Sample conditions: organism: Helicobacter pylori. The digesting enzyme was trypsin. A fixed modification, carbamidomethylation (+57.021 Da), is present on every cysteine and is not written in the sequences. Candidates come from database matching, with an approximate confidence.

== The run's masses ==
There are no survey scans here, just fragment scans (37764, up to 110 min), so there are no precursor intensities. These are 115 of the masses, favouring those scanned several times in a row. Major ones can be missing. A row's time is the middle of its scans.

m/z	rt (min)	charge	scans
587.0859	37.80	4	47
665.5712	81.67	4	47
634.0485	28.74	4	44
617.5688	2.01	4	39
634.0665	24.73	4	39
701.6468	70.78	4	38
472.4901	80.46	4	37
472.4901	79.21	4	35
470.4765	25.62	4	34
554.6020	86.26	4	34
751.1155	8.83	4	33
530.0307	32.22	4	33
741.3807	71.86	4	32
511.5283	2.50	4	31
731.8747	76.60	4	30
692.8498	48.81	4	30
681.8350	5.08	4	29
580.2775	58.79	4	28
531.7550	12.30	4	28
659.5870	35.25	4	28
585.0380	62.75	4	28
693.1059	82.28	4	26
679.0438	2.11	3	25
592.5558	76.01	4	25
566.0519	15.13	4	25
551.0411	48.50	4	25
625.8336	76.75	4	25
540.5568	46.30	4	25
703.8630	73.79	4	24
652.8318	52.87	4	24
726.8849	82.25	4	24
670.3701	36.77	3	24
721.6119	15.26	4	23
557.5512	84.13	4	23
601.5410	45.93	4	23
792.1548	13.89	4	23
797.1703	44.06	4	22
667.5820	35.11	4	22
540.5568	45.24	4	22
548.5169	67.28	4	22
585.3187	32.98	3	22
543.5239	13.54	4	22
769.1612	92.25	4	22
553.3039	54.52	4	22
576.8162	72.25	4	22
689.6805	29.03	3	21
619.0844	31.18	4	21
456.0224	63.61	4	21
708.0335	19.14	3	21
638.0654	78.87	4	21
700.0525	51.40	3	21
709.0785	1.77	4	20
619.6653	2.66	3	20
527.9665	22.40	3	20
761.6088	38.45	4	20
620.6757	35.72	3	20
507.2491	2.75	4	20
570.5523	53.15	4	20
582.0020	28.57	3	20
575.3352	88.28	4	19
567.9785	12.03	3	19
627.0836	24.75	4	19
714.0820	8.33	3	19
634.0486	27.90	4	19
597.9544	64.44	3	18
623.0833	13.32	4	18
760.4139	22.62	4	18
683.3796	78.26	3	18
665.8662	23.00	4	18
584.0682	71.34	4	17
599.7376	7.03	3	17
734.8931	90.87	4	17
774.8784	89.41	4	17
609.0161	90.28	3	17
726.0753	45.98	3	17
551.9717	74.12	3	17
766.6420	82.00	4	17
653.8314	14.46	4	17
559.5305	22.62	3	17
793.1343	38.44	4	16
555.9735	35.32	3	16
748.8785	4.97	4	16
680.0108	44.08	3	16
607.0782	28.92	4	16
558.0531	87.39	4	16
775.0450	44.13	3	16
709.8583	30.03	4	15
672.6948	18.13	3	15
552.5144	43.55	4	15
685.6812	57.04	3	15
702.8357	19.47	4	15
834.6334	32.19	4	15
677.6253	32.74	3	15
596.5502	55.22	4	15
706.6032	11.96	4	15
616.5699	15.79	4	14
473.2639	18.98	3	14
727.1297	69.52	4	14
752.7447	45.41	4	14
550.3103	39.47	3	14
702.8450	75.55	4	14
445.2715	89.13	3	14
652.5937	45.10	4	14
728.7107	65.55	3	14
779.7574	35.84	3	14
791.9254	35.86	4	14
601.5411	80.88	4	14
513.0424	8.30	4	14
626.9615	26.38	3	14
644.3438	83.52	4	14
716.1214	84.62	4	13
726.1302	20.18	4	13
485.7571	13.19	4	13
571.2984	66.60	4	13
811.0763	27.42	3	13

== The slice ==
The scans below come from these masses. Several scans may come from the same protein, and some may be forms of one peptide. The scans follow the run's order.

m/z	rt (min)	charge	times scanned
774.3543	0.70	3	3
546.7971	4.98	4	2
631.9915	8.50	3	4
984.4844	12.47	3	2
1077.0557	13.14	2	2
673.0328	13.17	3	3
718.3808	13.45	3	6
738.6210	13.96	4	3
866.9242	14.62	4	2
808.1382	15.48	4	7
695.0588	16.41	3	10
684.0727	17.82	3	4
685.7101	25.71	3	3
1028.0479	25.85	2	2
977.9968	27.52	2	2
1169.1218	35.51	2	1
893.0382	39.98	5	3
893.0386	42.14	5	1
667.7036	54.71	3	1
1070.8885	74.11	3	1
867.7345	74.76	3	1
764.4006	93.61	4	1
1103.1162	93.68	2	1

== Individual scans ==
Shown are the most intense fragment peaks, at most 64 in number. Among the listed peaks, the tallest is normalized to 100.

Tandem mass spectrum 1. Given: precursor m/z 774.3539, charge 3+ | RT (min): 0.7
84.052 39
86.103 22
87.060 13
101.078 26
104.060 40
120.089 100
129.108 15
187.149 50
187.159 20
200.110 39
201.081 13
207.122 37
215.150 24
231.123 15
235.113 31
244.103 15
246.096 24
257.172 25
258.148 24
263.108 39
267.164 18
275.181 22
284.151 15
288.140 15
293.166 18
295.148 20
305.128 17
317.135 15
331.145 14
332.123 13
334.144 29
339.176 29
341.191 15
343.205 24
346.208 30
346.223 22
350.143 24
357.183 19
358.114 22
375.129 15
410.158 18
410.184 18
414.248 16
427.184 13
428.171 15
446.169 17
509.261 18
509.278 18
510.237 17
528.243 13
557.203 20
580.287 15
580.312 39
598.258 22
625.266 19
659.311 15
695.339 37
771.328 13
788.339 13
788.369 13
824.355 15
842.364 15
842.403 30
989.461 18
Possible identities: {"TLQAMNELDMGEFFNAYAQK": "90%"}
From: Urease accessory protein UreF (ureF, A0A7K1NZ16)
Annotation: 258.148 y2-NH3 | 343.205 b3 | 346.208 y3 | 509.278 y4 | 528.243 b5-NH3 | 580.312 y5 | 659.311 b6 | 771.328 b7-NH3 | 788.369 b7

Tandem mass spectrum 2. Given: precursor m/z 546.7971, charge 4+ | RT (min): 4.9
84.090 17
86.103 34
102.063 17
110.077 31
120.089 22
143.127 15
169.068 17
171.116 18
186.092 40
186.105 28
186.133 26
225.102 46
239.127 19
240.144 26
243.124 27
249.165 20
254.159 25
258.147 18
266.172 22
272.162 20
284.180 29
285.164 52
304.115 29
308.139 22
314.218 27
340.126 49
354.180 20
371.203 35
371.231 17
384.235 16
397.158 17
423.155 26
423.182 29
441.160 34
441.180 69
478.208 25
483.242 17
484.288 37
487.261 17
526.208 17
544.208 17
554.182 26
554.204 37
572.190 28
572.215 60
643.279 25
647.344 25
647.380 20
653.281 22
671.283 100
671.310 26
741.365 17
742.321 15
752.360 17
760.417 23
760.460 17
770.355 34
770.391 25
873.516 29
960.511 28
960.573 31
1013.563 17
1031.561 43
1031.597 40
Possible identities: {"DSHTMVVVANVASLLYLSHK": "99%"}
From: Anthranilate phosphoribosyltransferase (trpD, P56737)
Annotation: 186.105 y3^2+ | 258.147 int. VAS | 272.162 int. ASL | 340.126 b3 | 354.180 y3-NH3 | 371.203 y3 | 371.231 int. VASL | 423.155 b4-H2O | 441.180 b4 | 484.288 y4 | 554.204 b5-H2O | 572.215 b5 | 647.344 y5 | 653.281 b6-H2O | 671.283 b6 | 770.355 b7 | 873.516 y7 | 1013.563 y9-H2O | 1031.597 y9

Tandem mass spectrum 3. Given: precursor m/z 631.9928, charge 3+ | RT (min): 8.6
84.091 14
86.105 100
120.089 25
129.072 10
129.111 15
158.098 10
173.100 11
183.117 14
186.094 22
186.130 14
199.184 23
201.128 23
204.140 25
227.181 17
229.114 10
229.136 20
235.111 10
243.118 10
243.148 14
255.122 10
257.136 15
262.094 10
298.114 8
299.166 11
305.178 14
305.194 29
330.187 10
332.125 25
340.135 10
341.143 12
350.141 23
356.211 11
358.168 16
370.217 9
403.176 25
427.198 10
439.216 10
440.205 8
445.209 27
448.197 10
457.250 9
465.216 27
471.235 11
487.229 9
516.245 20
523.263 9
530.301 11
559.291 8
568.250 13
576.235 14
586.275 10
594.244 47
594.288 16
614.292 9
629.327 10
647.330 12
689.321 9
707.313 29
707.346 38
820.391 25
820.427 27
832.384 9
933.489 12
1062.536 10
Possible identities: {"LDFSIANAEIIIECTGK": "99%"}
From: Type I glyceraldehyde-3-phosphate dehydrogenase (gap, A0A7K1NZP3)
Annotation: 229.114 b2 | 299.166 int. IAN | 305.178 y3 | 356.211 int. EII | 358.168 b3-H2O | 445.209 b4-H2O | 465.216 y4 | 516.245 int. IIEC | 523.263 y9-NH3^2+ | 576.235 y5-H2O | 594.244 y5 | 594.288 y16^3+ | 629.327 b6-H2O | 647.330 b6 | 689.321 y6-H2O | 707.346 y6 | 820.427 y7 | 933.489 y8 | 1062.536 y9

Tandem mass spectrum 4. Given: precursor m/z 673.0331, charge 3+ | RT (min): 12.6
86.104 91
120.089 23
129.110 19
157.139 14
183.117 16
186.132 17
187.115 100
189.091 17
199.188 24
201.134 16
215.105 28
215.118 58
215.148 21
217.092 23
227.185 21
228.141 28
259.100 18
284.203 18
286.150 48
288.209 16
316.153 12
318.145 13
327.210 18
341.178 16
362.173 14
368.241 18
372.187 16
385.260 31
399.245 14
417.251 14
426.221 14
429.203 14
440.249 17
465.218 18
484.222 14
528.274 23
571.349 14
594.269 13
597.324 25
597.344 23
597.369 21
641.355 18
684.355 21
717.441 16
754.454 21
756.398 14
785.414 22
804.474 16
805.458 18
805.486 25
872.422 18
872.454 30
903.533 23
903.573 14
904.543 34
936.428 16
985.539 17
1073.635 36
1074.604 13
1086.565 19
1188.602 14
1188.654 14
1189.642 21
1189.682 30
Possible identities: {"ILGVEEIITLSTSPM[Oxidation]ELR": "50%", "ILGVEEVIMLSTSPMELR": "10%"}
From: Urease accessory protein UreF (ureF, A0A7K1NZ16), if the peptide is right
Annotation, assuming the first: 417.251 y3 | 641.355 b6 | 785.414 y7-CH4SO | 936.428 y8

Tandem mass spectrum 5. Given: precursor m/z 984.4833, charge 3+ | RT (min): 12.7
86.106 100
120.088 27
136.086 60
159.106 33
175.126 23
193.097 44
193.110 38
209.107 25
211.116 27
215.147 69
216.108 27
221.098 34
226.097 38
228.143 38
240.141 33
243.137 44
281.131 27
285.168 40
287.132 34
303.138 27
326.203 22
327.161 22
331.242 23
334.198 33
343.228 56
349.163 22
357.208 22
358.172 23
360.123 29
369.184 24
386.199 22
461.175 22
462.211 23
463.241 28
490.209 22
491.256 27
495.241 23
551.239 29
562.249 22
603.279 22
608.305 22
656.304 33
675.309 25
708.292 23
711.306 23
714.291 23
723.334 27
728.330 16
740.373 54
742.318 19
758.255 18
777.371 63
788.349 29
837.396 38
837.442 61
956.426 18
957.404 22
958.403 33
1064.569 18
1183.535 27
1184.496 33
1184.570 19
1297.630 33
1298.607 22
Possible identities: {"LEIGSLVEDDFHNFSALNLPPYHPAR": "60%"}
From: Phenylalanine--tRNA ligase alpha subunit (pheS, P56146), if the peptide is right
Annotation: 243.137 b2 | 463.241 y4-NH3 | 740.373 y6 | 837.442 y7 | 1064.569 y9 | 1298.607 y23^2+

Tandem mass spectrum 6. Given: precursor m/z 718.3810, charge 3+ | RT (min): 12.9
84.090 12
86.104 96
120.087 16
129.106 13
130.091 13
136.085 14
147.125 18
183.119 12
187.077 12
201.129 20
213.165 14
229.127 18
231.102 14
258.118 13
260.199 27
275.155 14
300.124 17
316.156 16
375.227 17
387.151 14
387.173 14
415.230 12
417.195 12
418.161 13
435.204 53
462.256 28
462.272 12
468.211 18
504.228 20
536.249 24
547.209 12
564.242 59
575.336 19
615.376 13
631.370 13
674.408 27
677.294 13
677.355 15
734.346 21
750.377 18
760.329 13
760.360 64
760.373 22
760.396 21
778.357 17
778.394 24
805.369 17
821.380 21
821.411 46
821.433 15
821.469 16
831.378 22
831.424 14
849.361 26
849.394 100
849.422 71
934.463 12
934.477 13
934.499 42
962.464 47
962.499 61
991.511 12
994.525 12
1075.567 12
Possible identities: {"RYDELTALLSSTEVISDIK": "99%"}
From: PCRF domain-containing protein (EC518_09980, A0A438X0W6)
Annotation: 260.199 y2 | 375.227 y3 | 417.195 b3-H2O | 435.204 b3 | 462.256 y4 | 536.249 a4 | 547.209 b4-NH3 | 564.242 b4 | 575.336 y5 | 674.408 y6 | 760.360 b6-H2O | 849.422 b7 | 934.499 a8 | 962.499 b8 | 1075.567 b9

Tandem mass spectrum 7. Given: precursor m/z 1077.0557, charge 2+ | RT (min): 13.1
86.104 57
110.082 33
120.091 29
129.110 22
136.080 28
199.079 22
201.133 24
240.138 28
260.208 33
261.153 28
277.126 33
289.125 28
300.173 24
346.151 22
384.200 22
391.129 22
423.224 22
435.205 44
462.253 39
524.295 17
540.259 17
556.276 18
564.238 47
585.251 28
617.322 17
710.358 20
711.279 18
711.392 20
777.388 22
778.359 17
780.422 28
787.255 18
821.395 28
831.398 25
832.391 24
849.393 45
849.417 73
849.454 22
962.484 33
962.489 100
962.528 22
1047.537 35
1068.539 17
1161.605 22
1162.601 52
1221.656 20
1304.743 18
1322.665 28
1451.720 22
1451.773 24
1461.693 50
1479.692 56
Same neutral mass as scan 6, in a different charge state and at about the same time. Recurring here: that scan's b3, b4, b7, b8 and y4.
Possible identities: {"RYDELTALLSSTEVISDIK": "90%"}
From: PCRF domain-containing protein (EC518_09980, A0A438X0W6)
Annotation: 129.110 a1 | 435.205 b3 | 462.253 y4 | 564.238 b4 | 778.359 b6 | 831.398 b7-H2O | 832.391 b7-NH3 | 849.417 b7 | 962.489 b8 | 1068.539 precursor-NH3^2+ | 1162.601 b10 | 1304.743 y12 | 1461.693 b13-H2O

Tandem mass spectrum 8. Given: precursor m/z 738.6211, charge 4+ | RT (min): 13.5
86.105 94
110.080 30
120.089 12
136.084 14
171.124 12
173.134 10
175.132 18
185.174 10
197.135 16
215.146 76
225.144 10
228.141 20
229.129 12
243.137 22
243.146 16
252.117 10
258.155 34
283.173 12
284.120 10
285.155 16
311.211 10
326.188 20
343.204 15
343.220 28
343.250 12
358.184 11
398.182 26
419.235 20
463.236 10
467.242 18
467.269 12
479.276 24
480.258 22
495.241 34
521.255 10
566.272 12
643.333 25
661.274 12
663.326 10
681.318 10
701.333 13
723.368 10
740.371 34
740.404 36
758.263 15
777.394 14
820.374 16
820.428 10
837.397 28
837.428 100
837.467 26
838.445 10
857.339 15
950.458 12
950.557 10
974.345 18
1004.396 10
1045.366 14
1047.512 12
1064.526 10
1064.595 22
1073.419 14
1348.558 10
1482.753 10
Possible identities: {"LEIGSLVEDDFHNFSALNLPPYHPAR": "60%"}
From: Phenylalanine--tRNA ligase alpha subunit (pheS, P56146), if the peptide is right
Annotation: 229.129 y2-NH3 | 243.137 b2 | 326.188 y3-NH3 | 343.204 y3 | 463.236 y4-NH3 | 467.242 y8-NH3^2+ | 480.258 y4 | 643.333 y5 | 723.368 y6-NH3 | 740.371 y6 | 837.428 y7 | 1047.512 y18-NH3^2+ | 1482.753 y13

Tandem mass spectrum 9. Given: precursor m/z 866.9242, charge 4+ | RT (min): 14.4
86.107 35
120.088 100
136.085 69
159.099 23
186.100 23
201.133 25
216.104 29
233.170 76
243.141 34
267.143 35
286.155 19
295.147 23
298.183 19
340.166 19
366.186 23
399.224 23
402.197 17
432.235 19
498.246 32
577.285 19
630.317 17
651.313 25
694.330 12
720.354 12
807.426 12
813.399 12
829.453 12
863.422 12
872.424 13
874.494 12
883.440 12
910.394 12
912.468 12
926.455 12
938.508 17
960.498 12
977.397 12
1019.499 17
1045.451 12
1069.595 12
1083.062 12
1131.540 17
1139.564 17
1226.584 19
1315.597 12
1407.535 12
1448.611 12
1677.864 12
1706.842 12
Possible identities: no reliable match

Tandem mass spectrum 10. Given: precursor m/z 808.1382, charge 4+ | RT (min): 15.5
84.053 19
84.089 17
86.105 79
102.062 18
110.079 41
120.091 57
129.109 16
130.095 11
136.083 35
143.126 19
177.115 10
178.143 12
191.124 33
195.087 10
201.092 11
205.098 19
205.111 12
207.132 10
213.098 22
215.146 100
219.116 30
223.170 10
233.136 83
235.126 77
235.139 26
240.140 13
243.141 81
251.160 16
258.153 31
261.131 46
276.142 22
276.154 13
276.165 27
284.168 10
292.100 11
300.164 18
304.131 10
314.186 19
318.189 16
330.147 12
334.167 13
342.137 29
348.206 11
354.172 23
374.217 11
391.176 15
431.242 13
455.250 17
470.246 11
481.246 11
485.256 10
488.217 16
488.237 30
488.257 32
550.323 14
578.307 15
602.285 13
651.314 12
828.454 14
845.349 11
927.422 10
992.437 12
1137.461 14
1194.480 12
Possible identities: {"LEAFGLEPYLGFLHPHLTSDFENNPDEK": "90%"}
From: GTPase Obg (obgE, A0A7K1NYP9)
Annotation: 276.154 y2 | 391.176 y3 | 488.237 y4 | 602.285 y5 | 845.349 y7 | 992.437 y8 | 1194.480 y10

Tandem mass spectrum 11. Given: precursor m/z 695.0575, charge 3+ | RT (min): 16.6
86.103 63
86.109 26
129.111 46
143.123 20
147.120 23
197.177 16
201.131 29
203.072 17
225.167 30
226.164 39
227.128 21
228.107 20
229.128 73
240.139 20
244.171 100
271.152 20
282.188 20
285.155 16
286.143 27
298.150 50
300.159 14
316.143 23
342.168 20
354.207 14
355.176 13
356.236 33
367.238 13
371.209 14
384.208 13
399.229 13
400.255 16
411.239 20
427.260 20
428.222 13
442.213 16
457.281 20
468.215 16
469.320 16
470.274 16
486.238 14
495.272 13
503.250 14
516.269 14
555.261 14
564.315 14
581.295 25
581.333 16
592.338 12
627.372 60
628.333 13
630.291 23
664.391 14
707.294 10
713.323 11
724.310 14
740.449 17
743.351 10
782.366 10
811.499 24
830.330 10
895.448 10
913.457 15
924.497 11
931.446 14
Possible identities: {"IDSISTGSLGLDLALGIGGVPK": "60%"}
From: Protein RecA (recA, P42445), if the peptide is right
Annotation: 400.255 y4 | 457.281 y5 | 516.269 b5 | 627.372 y7 | 743.351 b8-H2O | 811.499 y9 | 913.457 b10-H2O

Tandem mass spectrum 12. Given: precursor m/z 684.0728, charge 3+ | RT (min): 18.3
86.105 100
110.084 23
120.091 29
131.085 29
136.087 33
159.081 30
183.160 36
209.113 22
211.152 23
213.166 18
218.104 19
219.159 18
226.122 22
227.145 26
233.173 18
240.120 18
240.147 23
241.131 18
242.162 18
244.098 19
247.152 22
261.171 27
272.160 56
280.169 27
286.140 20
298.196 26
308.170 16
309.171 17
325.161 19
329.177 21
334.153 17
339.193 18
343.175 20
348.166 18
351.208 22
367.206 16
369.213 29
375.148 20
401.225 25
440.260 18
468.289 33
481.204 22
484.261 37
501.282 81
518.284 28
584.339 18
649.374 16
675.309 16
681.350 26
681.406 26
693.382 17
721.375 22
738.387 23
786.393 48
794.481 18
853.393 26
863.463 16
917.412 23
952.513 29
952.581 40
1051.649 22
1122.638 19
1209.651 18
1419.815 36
Possible identities: {"SALFVLPLSAVSALNVHALK": "90%"}
From: GTPase Obg (obgE, A0A7K1NYP9)
Annotation: 272.160 b3 | 401.225 b4-H2O | 468.289 y4 | 518.284 b5 | 681.406 y6 | 794.481 y7 | 1122.638 y11 | 1419.815 y14

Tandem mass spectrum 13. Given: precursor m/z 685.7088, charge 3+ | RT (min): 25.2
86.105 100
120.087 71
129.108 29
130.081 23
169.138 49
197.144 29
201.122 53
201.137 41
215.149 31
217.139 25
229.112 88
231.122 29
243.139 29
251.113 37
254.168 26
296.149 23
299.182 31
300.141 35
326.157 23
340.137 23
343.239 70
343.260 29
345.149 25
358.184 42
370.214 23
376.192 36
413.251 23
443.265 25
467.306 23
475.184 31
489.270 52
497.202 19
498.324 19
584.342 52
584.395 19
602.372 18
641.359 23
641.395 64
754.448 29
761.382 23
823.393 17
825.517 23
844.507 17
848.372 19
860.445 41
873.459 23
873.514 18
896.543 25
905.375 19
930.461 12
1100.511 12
Possible identities: {"EVFLIEEPMAAAIGAGLPVK": "90%"}
From: Cell shape-determining protein MreB (mreB, A0A2A6WC03)
Annotation: 201.122 a2 | 343.239 y3 | 376.192 b3 | 489.270 b4 | 584.342 b5-H2O | 641.395 y7 | 825.517 y9 | 860.445 b7 | 896.543 y10

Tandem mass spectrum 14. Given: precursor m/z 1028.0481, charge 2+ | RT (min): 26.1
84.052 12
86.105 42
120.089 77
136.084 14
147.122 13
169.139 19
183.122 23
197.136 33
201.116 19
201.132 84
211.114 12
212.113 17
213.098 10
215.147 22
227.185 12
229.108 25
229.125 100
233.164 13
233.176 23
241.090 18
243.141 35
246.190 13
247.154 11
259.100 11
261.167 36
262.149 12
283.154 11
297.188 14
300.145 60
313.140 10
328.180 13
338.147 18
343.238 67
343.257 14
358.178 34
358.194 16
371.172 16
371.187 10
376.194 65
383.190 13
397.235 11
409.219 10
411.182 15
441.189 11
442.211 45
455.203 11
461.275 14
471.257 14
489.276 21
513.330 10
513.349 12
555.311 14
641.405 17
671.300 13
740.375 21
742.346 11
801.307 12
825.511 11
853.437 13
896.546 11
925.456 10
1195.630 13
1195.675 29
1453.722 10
Same neutral mass as scan 13, in a different charge state. The peaks in common include that scan's b3, b4, y3, y7, y9 and y10.
Possible identities: {"EVFLIEEPMAAAIGAGLPVK": "90%"}
From: Cell shape-determining protein MreB (mreB, A0A2A6WC03)
Annotation: 211.114 b2-H2O | 229.125 b2 | 343.238 y3 | 358.178 b3-H2O | 376.194 b3 | 471.257 b4-H2O | 489.276 b4 | 513.349 y5 | 641.405 y7 | 825.511 y9 | 896.546 y10 | 1195.675 y13 | 1453.722 b14-H2O

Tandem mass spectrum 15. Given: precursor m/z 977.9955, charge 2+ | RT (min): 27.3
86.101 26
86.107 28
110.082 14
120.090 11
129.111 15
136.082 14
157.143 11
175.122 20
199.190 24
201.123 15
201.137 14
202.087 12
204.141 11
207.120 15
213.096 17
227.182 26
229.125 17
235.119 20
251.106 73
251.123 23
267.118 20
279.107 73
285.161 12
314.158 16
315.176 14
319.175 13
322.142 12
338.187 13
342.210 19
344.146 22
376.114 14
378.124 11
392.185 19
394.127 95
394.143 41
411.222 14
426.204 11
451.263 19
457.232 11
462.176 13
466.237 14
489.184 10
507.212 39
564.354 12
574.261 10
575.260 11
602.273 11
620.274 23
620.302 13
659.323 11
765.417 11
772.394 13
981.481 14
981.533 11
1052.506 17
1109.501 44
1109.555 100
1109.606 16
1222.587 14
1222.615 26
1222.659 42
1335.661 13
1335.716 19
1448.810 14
Possible identities: {"DYDLLLIGASESNLLYR": "99%"}
From: Universal stress protein HP_0031 (HP_0031, P64649)
Annotation: 175.122 y1 | 251.106 a2 | 338.187 y2 | 376.114 b3-H2O | 392.185 int. YDL | 394.127 b3 | 451.263 y3 | 507.212 b4 | 564.354 y4 | 602.273 b5-H2O | 620.302 b5 | 765.417 y6 | 981.481 y8 | 1109.555 y10 | 1222.659 y11 | 1335.716 y12 | 1448.810 y13

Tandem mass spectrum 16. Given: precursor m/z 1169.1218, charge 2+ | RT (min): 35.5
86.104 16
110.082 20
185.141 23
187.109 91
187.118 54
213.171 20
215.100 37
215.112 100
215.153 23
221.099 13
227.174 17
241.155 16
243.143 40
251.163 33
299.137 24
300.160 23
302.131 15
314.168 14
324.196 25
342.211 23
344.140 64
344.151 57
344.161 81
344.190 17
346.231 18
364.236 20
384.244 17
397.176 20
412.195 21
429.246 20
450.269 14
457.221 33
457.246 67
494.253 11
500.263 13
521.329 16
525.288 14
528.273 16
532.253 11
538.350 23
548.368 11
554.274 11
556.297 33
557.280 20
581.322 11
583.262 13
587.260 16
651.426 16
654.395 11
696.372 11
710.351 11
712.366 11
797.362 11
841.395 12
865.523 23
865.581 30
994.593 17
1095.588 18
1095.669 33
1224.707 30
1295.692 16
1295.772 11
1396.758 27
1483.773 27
Possible identities: {"DVEIVAINSTAETETLLHLIR": "99%"}
From: Type I glyceraldehyde-3-phosphate dehydrogenase (gap, A0A7K1NZP3)
Annotation: 187.109 a2 | 215.100 b2 | 302.131 int. TAE | 344.140 b3 | 457.221 b4 | 521.329 y4-NH3 | 538.350 y4 | 556.297 b5 | 651.426 y5 | 994.593 y8 | 1095.588 b11-H2O | 1095.669 y9 | 1224.707 y10 | 1396.758 y12 | 1483.773 y13

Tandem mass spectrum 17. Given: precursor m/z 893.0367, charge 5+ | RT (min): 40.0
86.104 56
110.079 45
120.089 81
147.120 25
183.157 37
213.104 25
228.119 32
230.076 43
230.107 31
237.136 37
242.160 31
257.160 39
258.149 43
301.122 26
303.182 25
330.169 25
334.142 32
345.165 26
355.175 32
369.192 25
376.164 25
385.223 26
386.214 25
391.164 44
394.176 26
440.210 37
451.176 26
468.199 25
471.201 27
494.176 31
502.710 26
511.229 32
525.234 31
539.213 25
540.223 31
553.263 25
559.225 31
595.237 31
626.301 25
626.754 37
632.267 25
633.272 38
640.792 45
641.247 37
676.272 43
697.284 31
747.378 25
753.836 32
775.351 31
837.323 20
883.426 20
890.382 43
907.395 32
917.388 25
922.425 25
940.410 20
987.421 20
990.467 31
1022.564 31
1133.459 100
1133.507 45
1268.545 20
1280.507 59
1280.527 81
Possible identities: {"TDNHAHVDNEFLILQVNDAVFPIGSYTHSFGLETYIQQK": "60%"}
From: Urease accessory protein UreF (ureF, A0A7K1NZ16), if the peptide is right
Annotation: 257.160 y2-H2O | 258.149 y2-NH3 | 502.710 b9^2+ | 539.213 b5 | 632.267 b11-NH3^2+ | 676.272 b6 | 775.351 b7 | 890.382 b8 | 1022.564 y8 | 1133.459 b10 | 1280.527 b11

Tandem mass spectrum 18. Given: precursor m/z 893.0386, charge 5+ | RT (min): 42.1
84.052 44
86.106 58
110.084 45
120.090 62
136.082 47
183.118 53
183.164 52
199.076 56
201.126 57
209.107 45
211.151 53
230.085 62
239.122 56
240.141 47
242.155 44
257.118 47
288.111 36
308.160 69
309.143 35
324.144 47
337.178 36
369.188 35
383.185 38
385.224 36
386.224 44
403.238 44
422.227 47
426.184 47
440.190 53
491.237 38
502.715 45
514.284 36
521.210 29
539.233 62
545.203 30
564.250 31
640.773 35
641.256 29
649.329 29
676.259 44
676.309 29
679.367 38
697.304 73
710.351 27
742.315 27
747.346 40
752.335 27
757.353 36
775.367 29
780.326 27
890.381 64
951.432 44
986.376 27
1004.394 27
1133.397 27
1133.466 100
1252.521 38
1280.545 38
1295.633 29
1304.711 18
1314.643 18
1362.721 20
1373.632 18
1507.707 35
Possible identities: {"TDNHAHVDNEFLILQVNDAVFPIGSYTHSFGLETYIQQK": "60%"}
From: Urease accessory protein UreF (ureF, A0A7K1NZ16), if the peptide is right
Annotation: 199.076 b2-H2O | 385.224 y3-H2O | 403.238 y3 | 502.715 b9^2+ | 521.210 b5-H2O | 539.233 b5 | 640.773 b11^2+ | 697.304 b12^2+ | 757.353 b7-H2O | 775.367 b7 | 890.381 b8 | 1133.466 b10 | 1280.545 b11

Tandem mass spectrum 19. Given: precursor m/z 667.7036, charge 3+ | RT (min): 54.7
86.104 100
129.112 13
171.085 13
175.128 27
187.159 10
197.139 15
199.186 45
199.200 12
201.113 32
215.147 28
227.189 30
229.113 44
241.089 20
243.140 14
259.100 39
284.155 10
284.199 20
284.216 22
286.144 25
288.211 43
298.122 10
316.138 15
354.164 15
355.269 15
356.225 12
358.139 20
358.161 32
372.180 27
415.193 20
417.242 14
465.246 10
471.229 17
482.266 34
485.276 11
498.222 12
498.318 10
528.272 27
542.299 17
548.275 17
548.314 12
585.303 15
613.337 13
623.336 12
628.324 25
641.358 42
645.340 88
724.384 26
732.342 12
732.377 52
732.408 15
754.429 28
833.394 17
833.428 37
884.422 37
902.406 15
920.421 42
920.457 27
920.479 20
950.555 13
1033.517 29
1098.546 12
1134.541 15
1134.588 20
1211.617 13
Possible identities: {"ILGVEEIITLSTSPMELR": "99%"}
From: Urease accessory protein UreF (ureF, A0A7K1NZ16)
Annotation: 199.186 a2 | 284.199 b3 | 286.144 int. GVE | 358.161 int. VEE | 372.180 int. EEI | 417.242 y3 | 471.229 int. PMEL | 623.336 b6-H2O | 628.324 y5-NH3 | 641.358 b6 | 645.340 y5 | 732.377 y6 | 754.429 b7 | 833.428 y7 | 920.457 y8 | 950.555 b9-H2O | 1033.517 y9 | 1134.588 y10

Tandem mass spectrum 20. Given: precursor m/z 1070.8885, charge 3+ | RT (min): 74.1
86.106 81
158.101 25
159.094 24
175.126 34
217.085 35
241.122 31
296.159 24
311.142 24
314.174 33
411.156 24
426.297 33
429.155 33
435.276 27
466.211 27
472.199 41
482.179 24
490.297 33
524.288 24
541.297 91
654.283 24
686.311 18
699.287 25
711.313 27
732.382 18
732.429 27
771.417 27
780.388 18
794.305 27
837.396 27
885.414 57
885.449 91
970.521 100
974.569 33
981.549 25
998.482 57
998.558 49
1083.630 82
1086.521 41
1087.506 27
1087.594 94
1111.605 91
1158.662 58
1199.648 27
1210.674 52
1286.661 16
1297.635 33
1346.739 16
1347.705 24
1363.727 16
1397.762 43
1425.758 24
Possible identities: {"RLGVDTENLLVSQPDTGEQALEILETITR": "90%"}
From: Protein RecA (recA, P42445)
Annotation: 490.297 y4 | 524.288 b5-NH3 | 732.429 y6 | 885.449 b8 | 974.569 y8 | 1111.605 b10 | 1158.662 y10 | 1210.674 b11 | 1397.762 y12-H2O | 1425.758 b13

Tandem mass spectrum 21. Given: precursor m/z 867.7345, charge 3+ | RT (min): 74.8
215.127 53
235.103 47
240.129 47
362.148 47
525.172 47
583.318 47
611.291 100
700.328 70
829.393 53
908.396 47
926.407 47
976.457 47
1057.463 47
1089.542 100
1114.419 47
Possible identities: {"DTISGHWEMMGAPVLFEWGYFK": "60%"}
From: Phosphopentomutase (deoB, A0AB36KEB5), if the peptide is right
Annotation: 829.393 y6 | 908.396 b8-H2O | 926.407 b8 | 976.457 y7 | 1089.542 y8

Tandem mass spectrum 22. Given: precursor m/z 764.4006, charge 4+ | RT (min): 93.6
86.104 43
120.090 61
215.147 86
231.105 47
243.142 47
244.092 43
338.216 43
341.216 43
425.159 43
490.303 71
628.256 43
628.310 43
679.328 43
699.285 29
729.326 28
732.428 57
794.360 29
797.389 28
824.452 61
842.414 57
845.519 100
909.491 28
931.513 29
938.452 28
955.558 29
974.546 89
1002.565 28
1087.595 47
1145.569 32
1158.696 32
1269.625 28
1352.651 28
Possible identities: {"LGVDTENLLVSQPDTGEQALEILETITR": "60%"}
From: Protein RecA (recA, P42445), if the peptide is right
Annotation: 490.303 y4 | 732.428 y6 | 842.414 b8 | 845.519 y7 | 974.546 y8 | 1158.696 y10

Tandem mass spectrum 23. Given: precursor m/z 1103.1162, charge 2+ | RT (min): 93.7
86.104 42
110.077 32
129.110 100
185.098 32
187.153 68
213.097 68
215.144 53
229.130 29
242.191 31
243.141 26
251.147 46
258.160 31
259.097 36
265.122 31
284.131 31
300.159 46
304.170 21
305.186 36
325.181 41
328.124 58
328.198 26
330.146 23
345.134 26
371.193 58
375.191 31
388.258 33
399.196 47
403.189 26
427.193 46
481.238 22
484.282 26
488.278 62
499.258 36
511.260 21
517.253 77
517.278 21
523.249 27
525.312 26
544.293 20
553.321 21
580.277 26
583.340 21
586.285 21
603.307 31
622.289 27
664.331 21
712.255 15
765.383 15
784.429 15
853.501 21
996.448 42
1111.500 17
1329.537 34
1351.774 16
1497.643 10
Possible identities: {"ALADLVASISVVVNSQIHIQK": "90%"}
From: Uncharacterized protein (CV728_00380, A0A0B2EVQ1)
Annotation: 371.193 b4 | 388.258 y3 | 484.282 b5 | 525.312 y4 | 583.340 b6 | 853.501 y7 | 1351.774 y12

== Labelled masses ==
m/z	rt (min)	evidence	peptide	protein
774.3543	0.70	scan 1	TLQAMNELDMGEFFNAYAQK	ureF
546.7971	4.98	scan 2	DSHTMVVVANVASLLYLSHK	trpD
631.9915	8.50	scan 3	LDFSIANAEIIIECTGK	gap
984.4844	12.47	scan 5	LEIGSLVEDDFHNFSALNLPPYHPAR (uncertain)	pheS, if the peptide is right
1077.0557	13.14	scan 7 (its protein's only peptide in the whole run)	RYDELTALLSSTEVISDIK	PCRF domain-containing protein (A0A438X0W6) (rests on one peptide)
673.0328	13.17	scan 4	ILGVEEIITLSTSPM[Oxidation]ELR (only a guess)	ureF, if the peptide is right
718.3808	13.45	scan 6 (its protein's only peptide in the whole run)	RYDELTALLSSTEVISDIK	PCRF domain-containing protein (A0A438X0W6) (rests on one peptide)
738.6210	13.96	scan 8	LEIGSLVEDDFHNFSALNLPPYHPAR (uncertain)	pheS, if the peptide is right
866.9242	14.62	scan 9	not assigned	-
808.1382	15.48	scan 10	LEAFGLEPYLGFLHPHLTSDFENNPDEK	obgE
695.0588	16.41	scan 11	IDSISTGSLGLDLALGIGGVPK (uncertain)	recA, if the peptide is right
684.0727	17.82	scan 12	SALFVLPLSAVSALNVHALK	obgE
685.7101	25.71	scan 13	EVFLIEEPMAAAIGAGLPVK	mreB
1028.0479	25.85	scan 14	EVFLIEEPMAAAIGAGLPVK	mreB
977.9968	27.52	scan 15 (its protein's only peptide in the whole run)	DYDLLLIGASESNLLYR	HP_0031 (rests on one peptide)
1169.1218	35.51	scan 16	DVEIVAINSTAETETLLHLIR	gap
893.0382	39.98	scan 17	TDNHAHVDNEFLILQVNDAVFPIGSYTHSFGLETYIQQK (uncertain)	ureF, if the peptide is right
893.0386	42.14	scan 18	TDNHAHVDNEFLILQVNDAVFPIGSYTHSFGLETYIQQK (uncertain)	ureF, if the peptide is right
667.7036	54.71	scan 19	ILGVEEIITLSTSPMELR	ureF
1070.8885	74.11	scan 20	RLGVDTENLLVSQPDTGEQALEILETITR	recA
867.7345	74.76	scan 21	DTISGHWEMMGAPVLFEWGYFK (uncertain)	deoB, if the peptide is right
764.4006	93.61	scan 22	LGVDTENLLVSQPDTGEQALEILETITR (uncertain)	recA, if the peptide is right
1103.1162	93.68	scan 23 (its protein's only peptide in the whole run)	ALADLVASISVVVNSQIHIQK	Uncharacterized protein (A0A0B2EVQ1) (rests on one peptide)

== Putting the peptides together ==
- Scans 1 and 19: 2 peptides of Urease accessory protein UreF (ureF, A0A7K1NZ16). These scans cover residues 104-121 and 134-153 of its 254 residues. Scans 4, 17 and 18 may belong here too.
- Scans 3 and 16: 2 peptides of Type I glyceraldehyde-3-phosphate dehydrogenase (gap, A0A7K1NZP3). These scans cover residues 26-46 and 83-99 of its 330 residues.
- Scans 10 and 12: 2 peptides of GTPase Obg (obgE, A0A7K1NYP9). These scans cover residues 305-352 of its 360 residues.